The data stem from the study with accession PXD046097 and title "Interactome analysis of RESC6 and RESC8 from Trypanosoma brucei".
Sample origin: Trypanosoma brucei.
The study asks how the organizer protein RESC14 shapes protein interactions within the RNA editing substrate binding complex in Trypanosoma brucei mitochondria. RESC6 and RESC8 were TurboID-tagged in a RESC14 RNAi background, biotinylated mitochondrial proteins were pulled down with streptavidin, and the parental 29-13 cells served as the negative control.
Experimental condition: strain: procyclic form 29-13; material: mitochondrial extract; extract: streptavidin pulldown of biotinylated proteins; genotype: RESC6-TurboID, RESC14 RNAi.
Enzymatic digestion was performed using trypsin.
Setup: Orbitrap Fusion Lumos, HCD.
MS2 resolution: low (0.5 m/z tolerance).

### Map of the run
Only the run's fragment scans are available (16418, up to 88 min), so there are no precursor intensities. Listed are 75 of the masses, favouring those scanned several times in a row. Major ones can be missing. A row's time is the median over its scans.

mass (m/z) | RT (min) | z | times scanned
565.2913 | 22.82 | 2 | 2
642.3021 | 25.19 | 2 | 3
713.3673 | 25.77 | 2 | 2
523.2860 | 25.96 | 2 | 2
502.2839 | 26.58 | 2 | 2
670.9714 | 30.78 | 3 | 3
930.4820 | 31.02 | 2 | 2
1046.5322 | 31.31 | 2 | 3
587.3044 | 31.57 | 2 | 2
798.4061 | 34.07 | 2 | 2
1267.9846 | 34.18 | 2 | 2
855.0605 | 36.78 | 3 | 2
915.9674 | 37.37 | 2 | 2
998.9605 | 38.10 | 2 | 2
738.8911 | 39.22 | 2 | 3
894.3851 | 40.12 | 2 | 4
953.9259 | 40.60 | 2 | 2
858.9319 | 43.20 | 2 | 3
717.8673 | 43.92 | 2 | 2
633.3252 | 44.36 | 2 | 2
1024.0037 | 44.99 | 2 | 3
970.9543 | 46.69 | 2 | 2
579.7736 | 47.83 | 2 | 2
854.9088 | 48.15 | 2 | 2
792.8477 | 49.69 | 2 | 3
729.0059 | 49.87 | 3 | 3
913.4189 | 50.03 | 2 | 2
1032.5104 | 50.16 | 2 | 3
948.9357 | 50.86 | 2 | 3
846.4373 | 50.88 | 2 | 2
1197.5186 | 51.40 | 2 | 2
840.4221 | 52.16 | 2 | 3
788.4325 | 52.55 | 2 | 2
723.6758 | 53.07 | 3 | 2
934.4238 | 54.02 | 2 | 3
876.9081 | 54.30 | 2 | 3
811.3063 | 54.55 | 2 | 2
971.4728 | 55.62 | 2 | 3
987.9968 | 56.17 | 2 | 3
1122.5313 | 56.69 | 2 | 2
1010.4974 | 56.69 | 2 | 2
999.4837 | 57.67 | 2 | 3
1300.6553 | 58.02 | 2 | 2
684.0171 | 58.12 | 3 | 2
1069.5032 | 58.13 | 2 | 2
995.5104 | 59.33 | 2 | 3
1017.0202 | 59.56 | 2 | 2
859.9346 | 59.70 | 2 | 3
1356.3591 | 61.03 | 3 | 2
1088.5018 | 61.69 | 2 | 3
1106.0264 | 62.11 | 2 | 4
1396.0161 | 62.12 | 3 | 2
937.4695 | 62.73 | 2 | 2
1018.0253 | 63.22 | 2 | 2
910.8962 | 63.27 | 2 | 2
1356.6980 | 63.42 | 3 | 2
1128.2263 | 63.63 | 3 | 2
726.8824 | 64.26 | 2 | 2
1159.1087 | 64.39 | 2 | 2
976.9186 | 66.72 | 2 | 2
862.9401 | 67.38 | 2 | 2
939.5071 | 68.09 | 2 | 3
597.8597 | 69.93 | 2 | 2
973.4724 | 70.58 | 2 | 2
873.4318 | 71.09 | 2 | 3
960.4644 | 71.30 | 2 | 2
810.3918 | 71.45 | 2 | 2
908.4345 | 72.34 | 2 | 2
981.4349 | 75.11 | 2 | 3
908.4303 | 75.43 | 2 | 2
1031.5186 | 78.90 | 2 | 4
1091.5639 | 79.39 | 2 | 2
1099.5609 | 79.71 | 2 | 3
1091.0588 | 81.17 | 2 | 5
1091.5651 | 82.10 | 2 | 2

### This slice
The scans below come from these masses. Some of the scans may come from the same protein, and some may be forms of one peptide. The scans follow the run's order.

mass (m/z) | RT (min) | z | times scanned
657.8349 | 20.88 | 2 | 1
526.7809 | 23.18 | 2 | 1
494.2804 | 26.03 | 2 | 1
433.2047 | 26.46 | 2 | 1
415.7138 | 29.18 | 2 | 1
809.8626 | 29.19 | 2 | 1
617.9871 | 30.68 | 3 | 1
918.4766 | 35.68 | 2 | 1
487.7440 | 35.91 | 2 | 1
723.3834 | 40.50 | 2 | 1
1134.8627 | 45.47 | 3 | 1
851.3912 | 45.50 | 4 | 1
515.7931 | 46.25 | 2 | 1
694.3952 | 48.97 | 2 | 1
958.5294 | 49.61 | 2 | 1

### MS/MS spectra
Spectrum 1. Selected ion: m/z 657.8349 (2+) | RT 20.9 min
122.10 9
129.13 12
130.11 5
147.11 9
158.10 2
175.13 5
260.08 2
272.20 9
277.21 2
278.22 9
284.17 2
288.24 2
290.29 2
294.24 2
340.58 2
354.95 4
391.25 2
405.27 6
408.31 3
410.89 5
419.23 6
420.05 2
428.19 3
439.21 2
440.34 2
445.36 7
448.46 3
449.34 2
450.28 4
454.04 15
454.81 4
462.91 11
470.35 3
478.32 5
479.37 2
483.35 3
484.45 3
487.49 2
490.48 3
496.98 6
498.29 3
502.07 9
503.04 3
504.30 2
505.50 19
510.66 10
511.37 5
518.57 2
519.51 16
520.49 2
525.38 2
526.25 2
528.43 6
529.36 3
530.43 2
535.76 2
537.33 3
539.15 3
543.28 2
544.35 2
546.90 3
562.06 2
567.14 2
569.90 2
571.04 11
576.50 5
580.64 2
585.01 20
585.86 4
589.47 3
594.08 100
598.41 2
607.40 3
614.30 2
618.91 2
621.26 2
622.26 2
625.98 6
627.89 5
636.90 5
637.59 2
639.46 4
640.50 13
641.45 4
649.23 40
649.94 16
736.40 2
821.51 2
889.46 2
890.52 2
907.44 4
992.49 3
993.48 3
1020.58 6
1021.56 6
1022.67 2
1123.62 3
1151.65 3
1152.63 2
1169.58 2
What it could be:
1) HRREEESLMK	almost certain
What each peak is:
147.11  y1
278.22  y2
391.25  y3
478.32  y4
607.40  y5
736.40  y6
294.24  b2
450.28  b3
462.91  b7++
519.51  b8++
585.01  b9++
129.13  y1-H2O
907.44  b7-NH3
1020.58  b8-NH3
1151.65  b9-NH3
649.23  parent-H2O++
1152.63  b9-NH3 iso1

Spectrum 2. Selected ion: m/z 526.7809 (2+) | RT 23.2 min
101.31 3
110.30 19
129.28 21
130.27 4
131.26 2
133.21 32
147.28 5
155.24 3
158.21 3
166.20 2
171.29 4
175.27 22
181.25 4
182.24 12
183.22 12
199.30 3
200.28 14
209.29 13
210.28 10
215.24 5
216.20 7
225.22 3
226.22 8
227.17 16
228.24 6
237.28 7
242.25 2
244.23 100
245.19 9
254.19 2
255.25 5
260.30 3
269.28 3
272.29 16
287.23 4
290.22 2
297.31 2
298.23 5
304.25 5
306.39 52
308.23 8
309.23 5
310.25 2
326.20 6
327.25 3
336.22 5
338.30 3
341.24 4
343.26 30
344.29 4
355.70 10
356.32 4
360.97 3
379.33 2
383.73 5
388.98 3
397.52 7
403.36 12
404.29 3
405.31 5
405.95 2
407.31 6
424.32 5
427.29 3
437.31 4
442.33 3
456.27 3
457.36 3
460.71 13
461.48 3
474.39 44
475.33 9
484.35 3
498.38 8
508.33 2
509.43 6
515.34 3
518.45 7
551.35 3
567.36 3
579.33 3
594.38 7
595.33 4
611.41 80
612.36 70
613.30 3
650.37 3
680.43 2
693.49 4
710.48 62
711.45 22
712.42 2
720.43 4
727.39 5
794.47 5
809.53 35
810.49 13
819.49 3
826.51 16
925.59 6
What it could be:
1) DQVVHAVER	almost certain
What each peak is:
175.27  y1
304.25  y2
403.36  y3
474.39  y4
611.41  y5
306.39  y5++
710.48  y6
355.70  y6++
809.53  y7
244.23  b2
343.26  b3
442.33  b4
579.33  b5
650.37  b6
158.21  y1-NH3
287.23  y2-NH3
457.36  y4-NH3
594.38  y5-NH3
693.49  y6-NH3
226.22  b2-H2O
227.17  b2-NH3
326.20  b3-NH3
424.32  b4-H2O
216.20  a2
110.30  imm H
404.29  y3 iso1
475.33  y4 iso1
711.45  y6 iso1
810.49  y7 iso1

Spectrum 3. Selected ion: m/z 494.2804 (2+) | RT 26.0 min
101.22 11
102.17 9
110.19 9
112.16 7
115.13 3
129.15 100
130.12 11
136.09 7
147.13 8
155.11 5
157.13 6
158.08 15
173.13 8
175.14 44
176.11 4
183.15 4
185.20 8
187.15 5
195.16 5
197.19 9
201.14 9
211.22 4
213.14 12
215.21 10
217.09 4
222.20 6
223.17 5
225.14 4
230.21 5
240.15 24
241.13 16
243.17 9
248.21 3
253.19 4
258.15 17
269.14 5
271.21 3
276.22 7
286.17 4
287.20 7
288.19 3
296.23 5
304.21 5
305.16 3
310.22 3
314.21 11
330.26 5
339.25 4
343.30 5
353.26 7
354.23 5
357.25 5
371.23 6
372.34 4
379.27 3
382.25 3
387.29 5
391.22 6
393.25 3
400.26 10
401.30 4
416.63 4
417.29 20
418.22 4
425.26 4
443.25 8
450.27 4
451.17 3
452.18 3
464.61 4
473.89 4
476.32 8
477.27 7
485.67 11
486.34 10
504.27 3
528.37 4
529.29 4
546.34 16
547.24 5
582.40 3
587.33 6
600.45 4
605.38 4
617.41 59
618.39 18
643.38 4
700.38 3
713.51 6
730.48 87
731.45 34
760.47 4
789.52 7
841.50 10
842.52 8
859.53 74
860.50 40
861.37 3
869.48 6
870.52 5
What it could be:
1) KEIAELER	almost certain
What each peak is:
175.14  y1
304.21  y2
417.29  y3
546.34  y4
617.41  y5
730.48  y6
859.53  y7
258.15  b2
371.23  b3
157.13  y1-H2O
158.08  y1-NH3
287.20  y2-NH3
400.26  y3-NH3
528.37  y4-H2O
529.29  y4-NH3
841.50  y7-H2O
240.15  b2-H2O
353.26  b3-H2O
425.26  b4-NH3
101.22  a1
230.21  a2
343.30  a3
401.30  y3-NH3 iso1
418.22  y3 iso1
547.24  y4 iso1
618.39  y5 iso1
731.45  y6 iso1
860.50  y7 iso1

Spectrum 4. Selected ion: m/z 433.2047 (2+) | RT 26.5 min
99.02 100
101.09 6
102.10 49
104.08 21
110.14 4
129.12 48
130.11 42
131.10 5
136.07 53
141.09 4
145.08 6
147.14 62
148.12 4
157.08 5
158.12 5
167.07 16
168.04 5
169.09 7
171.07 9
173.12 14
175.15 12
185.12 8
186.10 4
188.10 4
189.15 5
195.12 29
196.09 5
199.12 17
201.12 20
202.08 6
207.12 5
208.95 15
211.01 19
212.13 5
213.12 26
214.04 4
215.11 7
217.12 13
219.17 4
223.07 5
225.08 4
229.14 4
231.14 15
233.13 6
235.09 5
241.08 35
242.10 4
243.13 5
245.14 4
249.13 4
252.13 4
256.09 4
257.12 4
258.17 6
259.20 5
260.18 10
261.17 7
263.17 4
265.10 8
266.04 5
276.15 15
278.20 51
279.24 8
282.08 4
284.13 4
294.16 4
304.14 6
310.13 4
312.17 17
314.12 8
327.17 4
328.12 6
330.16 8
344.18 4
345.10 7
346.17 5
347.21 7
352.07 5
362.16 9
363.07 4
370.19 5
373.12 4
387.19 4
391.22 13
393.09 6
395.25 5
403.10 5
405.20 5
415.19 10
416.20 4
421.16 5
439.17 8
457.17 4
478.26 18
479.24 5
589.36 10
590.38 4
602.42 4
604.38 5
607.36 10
Against scan 1, this peptide measures about 449.26 Da lighter. The peaks in common include that scan's y1, y2, y3, y4 and y5.
What it could be:
1) EEESLMK	almost certain
What each peak is:
147.14  y1
278.20  y2
391.22  y3
478.26  y4
607.36  y5
129.12  y1-H2O
260.18  y2-H2O
589.36  y5-H2O
241.08  b2-H2O
370.19  b3-H2O
457.17  b4-H2O
102.10  a1
231.14  a2
104.08  imm M
479.24  y4 iso1

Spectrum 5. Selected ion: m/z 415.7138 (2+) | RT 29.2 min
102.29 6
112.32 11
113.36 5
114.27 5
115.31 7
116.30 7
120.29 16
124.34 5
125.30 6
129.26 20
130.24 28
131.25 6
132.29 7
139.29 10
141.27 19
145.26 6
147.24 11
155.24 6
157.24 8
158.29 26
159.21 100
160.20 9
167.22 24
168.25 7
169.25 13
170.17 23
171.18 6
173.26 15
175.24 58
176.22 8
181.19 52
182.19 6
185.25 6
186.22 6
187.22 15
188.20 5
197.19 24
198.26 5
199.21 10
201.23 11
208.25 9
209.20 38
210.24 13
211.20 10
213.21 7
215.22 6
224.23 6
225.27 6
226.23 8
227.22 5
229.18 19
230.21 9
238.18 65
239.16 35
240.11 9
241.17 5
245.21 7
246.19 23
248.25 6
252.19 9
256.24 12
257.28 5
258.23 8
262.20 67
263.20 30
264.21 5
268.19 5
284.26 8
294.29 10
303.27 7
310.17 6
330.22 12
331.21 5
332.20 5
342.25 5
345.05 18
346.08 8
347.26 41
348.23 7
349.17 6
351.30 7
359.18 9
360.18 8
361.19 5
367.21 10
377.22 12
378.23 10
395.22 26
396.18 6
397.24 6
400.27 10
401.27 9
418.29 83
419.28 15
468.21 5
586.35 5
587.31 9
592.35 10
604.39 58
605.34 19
What it could be:
1) EPWATAR	almost certain
What each peak is:
175.24  y1
246.19  y2
347.26  y3
418.29  y4
604.39  y5
229.18  y2-NH3
330.22  y3-NH3
400.27  y4-H2O
586.35  y5-H2O
587.31  y5-NH3
209.20  b2-H2O
395.22  b3-H2O
199.21  a2
159.21  imm W
396.18  b3-H2O iso1
419.28  y4 iso1
605.34  y5 iso1

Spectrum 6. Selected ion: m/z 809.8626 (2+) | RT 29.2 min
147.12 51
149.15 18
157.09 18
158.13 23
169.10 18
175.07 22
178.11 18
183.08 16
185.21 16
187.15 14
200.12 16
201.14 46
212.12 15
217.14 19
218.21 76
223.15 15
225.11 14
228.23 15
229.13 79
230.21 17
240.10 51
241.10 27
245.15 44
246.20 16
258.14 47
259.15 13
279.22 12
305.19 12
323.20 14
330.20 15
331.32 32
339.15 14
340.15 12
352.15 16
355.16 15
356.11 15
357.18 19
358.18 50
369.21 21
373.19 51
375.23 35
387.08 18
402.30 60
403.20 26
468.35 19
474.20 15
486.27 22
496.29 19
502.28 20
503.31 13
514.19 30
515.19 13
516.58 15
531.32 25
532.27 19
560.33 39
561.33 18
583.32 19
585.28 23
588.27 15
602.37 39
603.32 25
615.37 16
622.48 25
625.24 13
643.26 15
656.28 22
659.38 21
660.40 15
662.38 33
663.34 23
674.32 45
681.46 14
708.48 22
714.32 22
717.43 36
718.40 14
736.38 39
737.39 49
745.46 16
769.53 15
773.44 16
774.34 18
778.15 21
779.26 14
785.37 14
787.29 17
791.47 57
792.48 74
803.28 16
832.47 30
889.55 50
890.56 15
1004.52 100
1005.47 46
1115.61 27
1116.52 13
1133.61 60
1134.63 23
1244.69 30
What it could be:
1) LDEQEDGDDAEAIAK	almost certain
What each peak is:
147.12  y1
218.21  y2
331.32  y3
402.30  y4
531.32  y5
602.37  y6
717.43  y7
832.47  y8
889.55  y9
1004.52  y10
1133.61  y11
229.13  b2
358.18  b3
486.27  b4
615.37  b5
787.29  b7
468.35  b4-H2O
201.14  a2
330.20  a3
718.40  y7 iso1
890.56  y9 iso1
1005.47  y10 iso1
1134.63  y11 iso1

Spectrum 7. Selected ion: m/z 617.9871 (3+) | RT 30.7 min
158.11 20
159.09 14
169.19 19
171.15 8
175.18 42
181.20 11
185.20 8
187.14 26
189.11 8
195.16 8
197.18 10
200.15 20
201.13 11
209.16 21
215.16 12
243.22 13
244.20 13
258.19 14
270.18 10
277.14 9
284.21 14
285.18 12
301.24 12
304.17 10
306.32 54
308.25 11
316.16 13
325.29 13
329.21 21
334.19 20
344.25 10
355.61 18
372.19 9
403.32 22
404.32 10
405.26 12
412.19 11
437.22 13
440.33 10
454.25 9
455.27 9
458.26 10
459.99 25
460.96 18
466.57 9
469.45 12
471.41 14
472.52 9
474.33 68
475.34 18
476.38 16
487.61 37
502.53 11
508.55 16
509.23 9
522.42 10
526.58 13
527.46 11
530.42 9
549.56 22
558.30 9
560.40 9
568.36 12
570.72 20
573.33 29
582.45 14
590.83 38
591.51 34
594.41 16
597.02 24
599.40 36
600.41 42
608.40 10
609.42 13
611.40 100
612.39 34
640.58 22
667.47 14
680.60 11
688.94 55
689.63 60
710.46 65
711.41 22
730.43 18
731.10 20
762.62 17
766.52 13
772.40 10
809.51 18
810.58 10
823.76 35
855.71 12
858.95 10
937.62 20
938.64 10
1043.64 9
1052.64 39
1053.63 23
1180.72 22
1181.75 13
Compared with scan 2, the neutral mass is about 799.39 Da heavier. Shared peaks include scan 2's y1, y2, y3, y4, y5, y5++, y6 and y7. Shifted by that mass: scan 2's b2 to 1043.64 (b10 here).
What it could be:
1) AAGEM[+15.9949]PVKDQVVHAVER	almost certain
What each peak is:
175.18  y1
304.17  y2
403.32  y3
474.33  y4
611.40  y5
306.32  y5++
710.46  y6
809.51  y7
937.62  y8
469.45  y8++
1052.64  y9
1180.72  y10
590.83  y10++
640.58  y11++
688.94  y12++
762.62  y13++
855.71  y15++
200.15  b3
329.21  b4
573.33  b6
1043.64  b10
522.42  b10++
158.11  y1-NH3
301.24  a4
458.26  b5-H2O or b9++
594.41  y5-NH3 or y16+++
475.34  y4 iso1
612.39  y5 iso1
711.41  y6 iso1
810.58  y7 iso1
938.64  y8 iso1
1053.63  y9 iso1
1181.75  y10 iso1

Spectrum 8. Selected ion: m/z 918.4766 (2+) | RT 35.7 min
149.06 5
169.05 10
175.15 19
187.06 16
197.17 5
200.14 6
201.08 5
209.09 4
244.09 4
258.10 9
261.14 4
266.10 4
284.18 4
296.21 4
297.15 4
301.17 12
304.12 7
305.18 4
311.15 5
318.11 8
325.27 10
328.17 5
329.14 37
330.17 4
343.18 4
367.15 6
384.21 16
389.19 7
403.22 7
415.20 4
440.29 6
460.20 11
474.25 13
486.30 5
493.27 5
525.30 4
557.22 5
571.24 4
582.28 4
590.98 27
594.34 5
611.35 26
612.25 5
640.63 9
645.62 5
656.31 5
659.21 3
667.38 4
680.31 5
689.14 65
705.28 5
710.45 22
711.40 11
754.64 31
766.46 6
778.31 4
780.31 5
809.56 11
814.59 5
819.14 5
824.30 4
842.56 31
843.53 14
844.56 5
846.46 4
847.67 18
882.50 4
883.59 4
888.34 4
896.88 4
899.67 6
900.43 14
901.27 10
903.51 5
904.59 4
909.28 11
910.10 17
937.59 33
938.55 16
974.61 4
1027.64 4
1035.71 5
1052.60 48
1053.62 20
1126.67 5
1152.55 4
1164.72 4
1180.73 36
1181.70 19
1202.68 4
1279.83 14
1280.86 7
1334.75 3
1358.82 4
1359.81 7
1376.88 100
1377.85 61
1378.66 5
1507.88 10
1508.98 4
Compared with scan 7, this peptide measures about 16.00 Da lighter. Shared peaks include that scan's y6, y7, y8, y9, y10, y10++, y11++ and y12++. Shifted by that mass, divided by the ion's charge: scan 7's b6 to 557.22, b10 to 1027.64, y13++ to 754.64, y15++ to 847.67.
What it could be:
1) AAGEMPVKDQVVHAVER	almost certain
What each peak is:
175.15  y1
304.12  y2
403.22  y3
474.25  y4
611.35  y5
710.45  y6
809.56  y7
937.59  y8
1052.60  y9
1180.73  y10
590.98  y10++
1279.83  y11
640.63  y11++
1376.88  y12
689.14  y12++
1507.88  y13
754.64  y13++
847.67  y15++
200.14  b3
329.14  b4
460.20  b5
557.22  b6
656.31  b7
1027.64  b10
1126.67  b11
594.34  y5-NH3
1358.82  y12-H2O
1359.81  y12-NH3
311.15  b4-H2O
766.46  b8-H2O
882.50  b9-NH3
301.17  a4
1334.75  a13
909.28  parent-H2O++
612.25  y5 iso1
711.40  y6 iso1
938.55  y8 iso1
1053.62  y9 iso1
1181.70  y10 iso1
1280.86  y11 iso1
1377.85  y12 iso1
1508.98  y13 iso1

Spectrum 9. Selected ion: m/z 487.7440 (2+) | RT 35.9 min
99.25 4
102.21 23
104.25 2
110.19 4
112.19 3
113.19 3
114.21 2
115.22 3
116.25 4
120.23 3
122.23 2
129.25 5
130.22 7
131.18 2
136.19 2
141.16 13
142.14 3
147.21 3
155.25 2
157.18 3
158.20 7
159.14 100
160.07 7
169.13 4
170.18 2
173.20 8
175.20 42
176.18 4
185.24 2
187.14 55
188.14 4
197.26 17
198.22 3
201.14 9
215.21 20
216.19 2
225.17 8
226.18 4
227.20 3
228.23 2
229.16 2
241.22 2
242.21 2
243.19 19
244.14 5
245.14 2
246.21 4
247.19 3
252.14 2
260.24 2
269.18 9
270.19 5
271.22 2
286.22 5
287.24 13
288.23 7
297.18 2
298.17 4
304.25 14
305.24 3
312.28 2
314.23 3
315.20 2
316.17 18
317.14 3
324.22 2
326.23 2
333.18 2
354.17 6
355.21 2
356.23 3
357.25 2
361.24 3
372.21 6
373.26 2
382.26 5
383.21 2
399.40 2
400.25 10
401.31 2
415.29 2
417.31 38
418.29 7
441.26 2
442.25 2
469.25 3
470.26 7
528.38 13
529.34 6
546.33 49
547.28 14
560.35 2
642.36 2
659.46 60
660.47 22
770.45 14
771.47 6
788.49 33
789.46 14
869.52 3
What it could be:
1) DAELELER	almost certain
What each peak is:
175.20  y1
304.25  y2
417.31  y3
546.33  y4
659.46  y5
788.49  y6
187.14  b2
316.17  b3
157.18  y1-H2O
158.20  y1-NH3
286.22  y2-H2O
287.24  y2-NH3
400.25  y3-NH3
528.38  y4-H2O
642.36  y5-NH3
770.45  y6-H2O
169.13  b2-H2O
298.17  b3-H2O
159.14  a2
418.29  y3 iso1
547.28  y4 iso1
660.47  y5 iso1
789.46  y6 iso1

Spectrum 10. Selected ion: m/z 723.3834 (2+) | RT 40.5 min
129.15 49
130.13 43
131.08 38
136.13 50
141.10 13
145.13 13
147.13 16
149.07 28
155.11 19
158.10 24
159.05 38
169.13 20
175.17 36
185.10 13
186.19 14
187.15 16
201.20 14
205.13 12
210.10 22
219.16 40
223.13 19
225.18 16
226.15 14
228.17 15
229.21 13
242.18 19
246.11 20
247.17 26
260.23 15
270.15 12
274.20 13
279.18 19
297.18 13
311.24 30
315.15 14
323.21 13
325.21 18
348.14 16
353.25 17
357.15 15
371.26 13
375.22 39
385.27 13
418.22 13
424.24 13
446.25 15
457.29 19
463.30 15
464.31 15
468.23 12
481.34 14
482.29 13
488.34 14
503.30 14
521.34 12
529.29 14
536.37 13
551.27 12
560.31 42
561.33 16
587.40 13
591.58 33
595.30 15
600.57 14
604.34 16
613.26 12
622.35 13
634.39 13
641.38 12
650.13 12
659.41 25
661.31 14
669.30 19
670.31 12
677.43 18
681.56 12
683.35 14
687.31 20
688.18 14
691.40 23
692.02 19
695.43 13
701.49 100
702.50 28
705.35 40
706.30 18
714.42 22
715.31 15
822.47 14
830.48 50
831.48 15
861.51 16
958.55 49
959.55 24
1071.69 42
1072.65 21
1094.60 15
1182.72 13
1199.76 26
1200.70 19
Against scan 5, the neutral mass is about 615.34 Da heavier. The peaks in common include that scan's y1, y2, y4 and y5.
What it could be:
1) M[+15.9949]VQLKEPWATAR	almost certain
What each peak is:
175.17  y1
246.11  y2
418.22  y4
604.34  y5
701.49  y6
830.48  y7
958.55  y8
1071.69  y9
536.37  y9++
1199.76  y10
600.57  y10++
650.13  y11++
247.17  b2
375.22  b3
488.34  b4
228.17  y2-H2O
357.15  b3-H2O
219.16  a2
1182.72  y10-NH3 or b10-H2O
714.42  parent-H2O++
159.05  imm W
702.50  y6 iso1
831.48  y7 iso1
959.55  y8 iso1
1072.65  y9 iso1

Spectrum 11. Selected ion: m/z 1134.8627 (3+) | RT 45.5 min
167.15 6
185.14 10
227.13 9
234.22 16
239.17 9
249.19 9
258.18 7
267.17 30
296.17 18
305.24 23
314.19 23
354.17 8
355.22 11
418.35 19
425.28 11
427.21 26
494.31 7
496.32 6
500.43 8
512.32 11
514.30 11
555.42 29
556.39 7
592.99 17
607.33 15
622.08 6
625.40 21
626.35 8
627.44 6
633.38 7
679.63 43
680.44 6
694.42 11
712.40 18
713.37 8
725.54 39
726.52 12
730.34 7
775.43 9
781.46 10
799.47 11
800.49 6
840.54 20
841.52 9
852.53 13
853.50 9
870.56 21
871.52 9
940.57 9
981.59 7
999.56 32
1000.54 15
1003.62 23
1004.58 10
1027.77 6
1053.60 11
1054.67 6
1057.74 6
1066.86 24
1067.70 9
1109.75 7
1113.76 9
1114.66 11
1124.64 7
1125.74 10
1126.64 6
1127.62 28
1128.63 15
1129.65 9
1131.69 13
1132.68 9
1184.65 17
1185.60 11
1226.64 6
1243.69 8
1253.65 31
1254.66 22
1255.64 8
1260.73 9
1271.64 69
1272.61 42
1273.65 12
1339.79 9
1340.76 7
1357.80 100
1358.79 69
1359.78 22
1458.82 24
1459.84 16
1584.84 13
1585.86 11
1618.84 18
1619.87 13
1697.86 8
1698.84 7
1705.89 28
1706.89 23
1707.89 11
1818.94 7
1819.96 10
What it could be:
1) HESASLSSAEQGSPSELSC[+57.0215]TPEQYDGLHLASK	almost certain
What each peak is:
234.22  y2
305.24  y3
418.35  y4
555.42  y5
725.54  y7
840.54  y8
1003.62  y9
1131.69  y10
1260.73  y11
1357.80  y12
679.63  y12++
1458.82  y13
1618.84  y14
1705.89  y15
1818.94  y16
1066.86  y19++
267.17  b2
354.17  b3
425.28  b4
512.32  b5
625.40  b6
712.40  b7
799.47  b8
870.56  b9
999.56  b10
500.43  b10++
1127.62  b11
1184.65  b12
592.99  b12++
1271.64  b13
1584.84  b16
1697.86  b17
1113.76  y10-H2O
1114.66  y10-NH3
1057.74  y19-H2O++
249.19  b2-H2O
494.31  b5-H2O
694.42  b7-H2O
781.46  b8-H2O
852.53  b9-H2O
981.59  b10-H2O
1253.65  b13-H2O
239.17  a2
607.33  b6-H2O or y16+++
1339.79  b25++ or y12-H2O
556.39  y5 iso1
626.35  b6 iso1
713.37  b7 iso1
726.52  y7 iso1
800.49  b8 iso1
841.52  y8 iso1
871.52  b9 iso1
1000.54  b10 iso1
1004.58  y9 iso1
1128.63  b11 iso1
1132.68  y10 iso1
1185.60  b12 iso1
1272.61  b13 iso1
1358.79  y12 iso1
1459.84  y13 iso1
1585.86  b16 iso1
1619.87  y14 iso1
1698.84  b17 iso1
1706.89  y15 iso1
1819.96  y16 iso1

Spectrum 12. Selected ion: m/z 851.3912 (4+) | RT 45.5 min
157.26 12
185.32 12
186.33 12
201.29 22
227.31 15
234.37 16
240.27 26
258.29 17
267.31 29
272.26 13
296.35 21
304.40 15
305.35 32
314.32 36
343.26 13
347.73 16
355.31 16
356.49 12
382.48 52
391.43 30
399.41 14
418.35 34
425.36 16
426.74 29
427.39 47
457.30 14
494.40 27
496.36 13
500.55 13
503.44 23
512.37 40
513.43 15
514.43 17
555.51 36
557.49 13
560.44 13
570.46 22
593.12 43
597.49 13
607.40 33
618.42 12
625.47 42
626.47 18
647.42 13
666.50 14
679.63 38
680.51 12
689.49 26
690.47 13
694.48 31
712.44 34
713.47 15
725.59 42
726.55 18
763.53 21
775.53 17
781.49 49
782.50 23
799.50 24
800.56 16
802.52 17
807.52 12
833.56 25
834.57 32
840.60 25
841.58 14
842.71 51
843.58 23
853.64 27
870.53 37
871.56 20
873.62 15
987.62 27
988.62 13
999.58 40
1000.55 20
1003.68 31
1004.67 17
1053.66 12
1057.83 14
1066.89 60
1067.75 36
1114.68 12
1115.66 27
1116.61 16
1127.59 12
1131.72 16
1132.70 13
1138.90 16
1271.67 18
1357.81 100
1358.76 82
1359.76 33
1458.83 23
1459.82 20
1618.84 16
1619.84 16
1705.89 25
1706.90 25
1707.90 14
The same neutral mass as scan 11, at another charge and at about the same time. Recurring here: that scan's y9, y10, y12, y12++, y13, y14, y15 and y19++.
What it could be:
1) HESASLSSAEQGSPSELSC[+57.0215]TPEQYDGLHLASK	almost certain
What each peak is:
234.37  y2
305.35  y3
418.35  y4
555.51  y5
725.59  y7
840.60  y8
1003.68  y9
1131.72  y10
1357.81  y12
679.63  y12++
1458.83  y13
1618.84  y14
1705.89  y15
853.64  y15++
1066.89  y19++
1138.90  y21++
802.52  y22+++
267.31  b2
425.36  b4
512.37  b5
625.47  b6
712.44  b7
799.50  b8
870.53  b9
999.58  b10
500.55  b10++
1127.59  b11
593.12  b12++
1271.67  b13
1114.68  y10-NH3
494.40  b5-H2O
694.48  b7-H2O
781.49  b8-H2O
597.49  a6
607.40  y16+++ or b6-H2O
513.43  b5 iso1
626.47  b6 iso1
713.47  b7 iso1
726.55  y7 iso1
782.50  b8-H2O iso1
841.58  y8 iso1
871.56  b9 iso1
1000.55  b10 iso1
1004.67  y9 iso1
1132.70  y10 iso1
1358.76  y12 iso1
1459.82  y13 iso1
1619.84  y14 iso1
1706.90  y15 iso1

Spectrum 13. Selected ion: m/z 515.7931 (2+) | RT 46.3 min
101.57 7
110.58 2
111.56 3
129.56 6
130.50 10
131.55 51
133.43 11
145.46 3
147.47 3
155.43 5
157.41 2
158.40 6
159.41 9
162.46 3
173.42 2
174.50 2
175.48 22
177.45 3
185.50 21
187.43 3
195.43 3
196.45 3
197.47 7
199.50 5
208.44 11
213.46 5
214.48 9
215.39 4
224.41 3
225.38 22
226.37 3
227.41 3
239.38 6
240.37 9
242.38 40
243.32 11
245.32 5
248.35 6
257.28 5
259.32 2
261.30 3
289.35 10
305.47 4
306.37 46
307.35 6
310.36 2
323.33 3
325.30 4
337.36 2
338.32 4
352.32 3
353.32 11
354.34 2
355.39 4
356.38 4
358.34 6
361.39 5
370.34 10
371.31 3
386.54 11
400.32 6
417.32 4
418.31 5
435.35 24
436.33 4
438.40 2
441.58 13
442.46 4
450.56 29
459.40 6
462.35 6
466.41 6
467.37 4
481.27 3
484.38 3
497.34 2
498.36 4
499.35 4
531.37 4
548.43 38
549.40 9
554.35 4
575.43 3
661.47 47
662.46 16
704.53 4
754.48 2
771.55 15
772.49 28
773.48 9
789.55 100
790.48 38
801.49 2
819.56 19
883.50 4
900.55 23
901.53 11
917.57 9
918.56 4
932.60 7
What it could be:
1) LQQLLEMR	almost certain
What each peak is:
306.37  y2
435.35  y3
548.43  y4
661.47  y5
789.55  y6
917.57  y7
242.38  b2
370.34  b3
289.35  y2-NH3
417.32  y3-H2O
418.31  y3-NH3
531.37  y4-NH3
771.55  y6-H2O
772.49  y6-NH3
386.54  y6-H2O++
900.55  y7-NH3
450.56  y7-H2O++
225.38  b2-NH3
352.32  b3-H2O
353.32  b3-NH3
466.41  b4-NH3
354.34  b3-NH3 iso1
371.31  b3 iso1
436.33  y3 iso1
549.40  y4 iso1
662.46  y5 iso1
773.48  y6-NH3 iso1
790.48  y6 iso1
901.53  y7-NH3 iso1
918.56  y7 iso1

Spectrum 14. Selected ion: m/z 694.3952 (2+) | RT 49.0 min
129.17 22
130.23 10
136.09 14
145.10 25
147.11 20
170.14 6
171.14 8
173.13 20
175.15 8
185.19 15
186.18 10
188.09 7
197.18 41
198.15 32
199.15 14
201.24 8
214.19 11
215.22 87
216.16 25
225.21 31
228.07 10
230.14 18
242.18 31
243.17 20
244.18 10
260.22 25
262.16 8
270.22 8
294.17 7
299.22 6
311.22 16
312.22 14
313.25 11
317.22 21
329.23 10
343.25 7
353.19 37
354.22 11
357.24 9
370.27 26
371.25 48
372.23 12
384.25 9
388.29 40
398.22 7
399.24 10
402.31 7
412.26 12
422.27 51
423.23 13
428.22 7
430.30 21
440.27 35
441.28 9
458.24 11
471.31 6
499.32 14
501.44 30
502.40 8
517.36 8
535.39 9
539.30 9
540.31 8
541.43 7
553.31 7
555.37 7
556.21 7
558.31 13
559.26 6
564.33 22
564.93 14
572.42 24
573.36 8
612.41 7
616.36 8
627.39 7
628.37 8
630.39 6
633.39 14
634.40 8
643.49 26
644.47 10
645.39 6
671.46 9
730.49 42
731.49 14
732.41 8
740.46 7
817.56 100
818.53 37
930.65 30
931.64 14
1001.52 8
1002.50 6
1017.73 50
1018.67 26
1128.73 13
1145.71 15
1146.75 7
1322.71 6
What it could be:
1) EIQSLSSAAIQLK	almost certain
What each peak is:
147.11  y1
260.22  y2
388.29  y3
501.44  y4
572.42  y5
643.49  y6
730.49  y7
817.56  y8
930.65  y9
1017.73  y10
1145.71  y11
243.17  b2
371.25  b3
458.24  b4
129.17  y1-H2O
242.18  y2-H2O
370.27  y3-H2O
555.37  y5-NH3
225.21  b2-H2O
353.19  b3-H2O
440.27  b4-H2O
553.31  b5-H2O
215.22  a2
343.25  a3
430.30  a4
1128.73  b11 or y11-NH3
372.23  b3 iso1
502.40  y4 iso1
644.47  y6 iso1
731.49  y7 iso1
818.53  y8 iso1
931.64  y9 iso1
1018.67  y10 iso1
1146.75  y11 iso1

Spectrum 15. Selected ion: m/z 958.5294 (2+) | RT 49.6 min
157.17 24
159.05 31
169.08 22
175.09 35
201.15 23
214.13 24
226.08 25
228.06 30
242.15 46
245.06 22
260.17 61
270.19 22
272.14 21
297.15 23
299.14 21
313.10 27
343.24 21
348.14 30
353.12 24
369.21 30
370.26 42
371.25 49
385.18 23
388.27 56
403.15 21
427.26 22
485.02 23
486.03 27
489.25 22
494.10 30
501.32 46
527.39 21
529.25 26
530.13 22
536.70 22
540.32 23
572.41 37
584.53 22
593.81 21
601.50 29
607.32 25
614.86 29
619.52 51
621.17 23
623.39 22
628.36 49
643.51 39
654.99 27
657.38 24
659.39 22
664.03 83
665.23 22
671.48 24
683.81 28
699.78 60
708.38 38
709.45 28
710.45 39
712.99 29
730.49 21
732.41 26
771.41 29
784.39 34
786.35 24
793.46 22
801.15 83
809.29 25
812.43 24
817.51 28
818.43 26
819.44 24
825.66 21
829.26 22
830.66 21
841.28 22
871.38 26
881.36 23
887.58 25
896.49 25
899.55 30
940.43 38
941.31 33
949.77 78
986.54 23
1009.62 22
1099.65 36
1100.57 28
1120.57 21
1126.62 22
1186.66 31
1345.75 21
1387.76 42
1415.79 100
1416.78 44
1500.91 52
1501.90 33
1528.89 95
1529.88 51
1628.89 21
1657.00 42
Against scan 14, this peptide measures about 528.27 Da heavier. Recurring here: that scan's y2, y3, y4, y5, y6, y7 and y8. Shifted by that mass: scan 14's b2 to 771.41 (b7 here), b3 to 899.55 (b8 here), b4 to 986.54 (b9 here).
What it could be:
1) LSDGREIQSLSSAAIQLK	almost certain
What each peak is:
260.17  y2
388.27  y3
501.32  y4
572.41  y5
643.51  y6
730.49  y7
817.51  y8
1387.76  y13
801.15  y15++
201.15  b2
529.25  b5
771.41  b7
899.55  b8
986.54  b9
1099.65  b10
1186.66  b11
1415.79  b14
708.38  b14++
1528.89  b15
1657.00  b16
242.15  y2-H2O
370.26  y3-H2O
1628.89  a16
949.77  parent-H2O++
1100.57  b10 iso1
1416.78  b14 iso1
1529.88  b15 iso1

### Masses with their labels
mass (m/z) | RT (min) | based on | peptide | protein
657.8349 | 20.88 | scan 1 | HRREEESLMK | Uncharacterized protein (Q389K6)
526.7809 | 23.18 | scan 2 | DQVVHAVER | Uncharacterized protein (Q389K6)
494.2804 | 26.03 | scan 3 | KEIAELER | Uncharacterized protein (Q389K6)
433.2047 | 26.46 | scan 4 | EEESLMK | Uncharacterized protein (Q389K6)
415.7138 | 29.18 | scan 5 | EPWATAR | Uncharacterized protein (Q389K6)
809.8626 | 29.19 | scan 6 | LDEQEDGDDAEAIAK | Uncharacterized protein (Q389K6)
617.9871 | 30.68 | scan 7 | AAGEM[+15.9949]PVKDQVVHAVER | Uncharacterized protein (Q389K6)
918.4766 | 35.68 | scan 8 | AAGEMPVKDQVVHAVER | Uncharacterized protein (Q389K6)
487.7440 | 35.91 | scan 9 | DAELELER | Uncharacterized protein (Q389K6)
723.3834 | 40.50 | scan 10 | M[+15.9949]VQLKEPWATAR | Uncharacterized protein (Q389K6)
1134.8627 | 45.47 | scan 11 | HESASLSSAEQGSPSELSC[+57.0215]TPEQYDGLHLASK | Uncharacterized protein (Q389K6)
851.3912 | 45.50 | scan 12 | HESASLSSAEQGSPSELSC[+57.0215]TPEQYDGLHLASK | Uncharacterized protein (Q389K6)
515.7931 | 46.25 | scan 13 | LQQLLEMR | Uncharacterized protein (Q389K6)
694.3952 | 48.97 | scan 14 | EIQSLSSAAIQLK | Uncharacterized protein (Q389K6)
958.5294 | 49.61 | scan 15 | LSDGREIQSLSSAAIQLK | Uncharacterized protein (Q389K6)

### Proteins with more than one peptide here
- Scans 1, 2, 3, 4, 5, 6, 7, 8, 9, 10, 11, 12, 13, 14 and 15: 13 peptides of Uncharacterized protein (Tb10.26.0630, Q389K6). These scans cover residues 781-798, 808-817, 905-912, 943-959, 984-1015, 1019-1026, 1059-1070, 1270-1284 and 1293-1300 of its 1386 residues.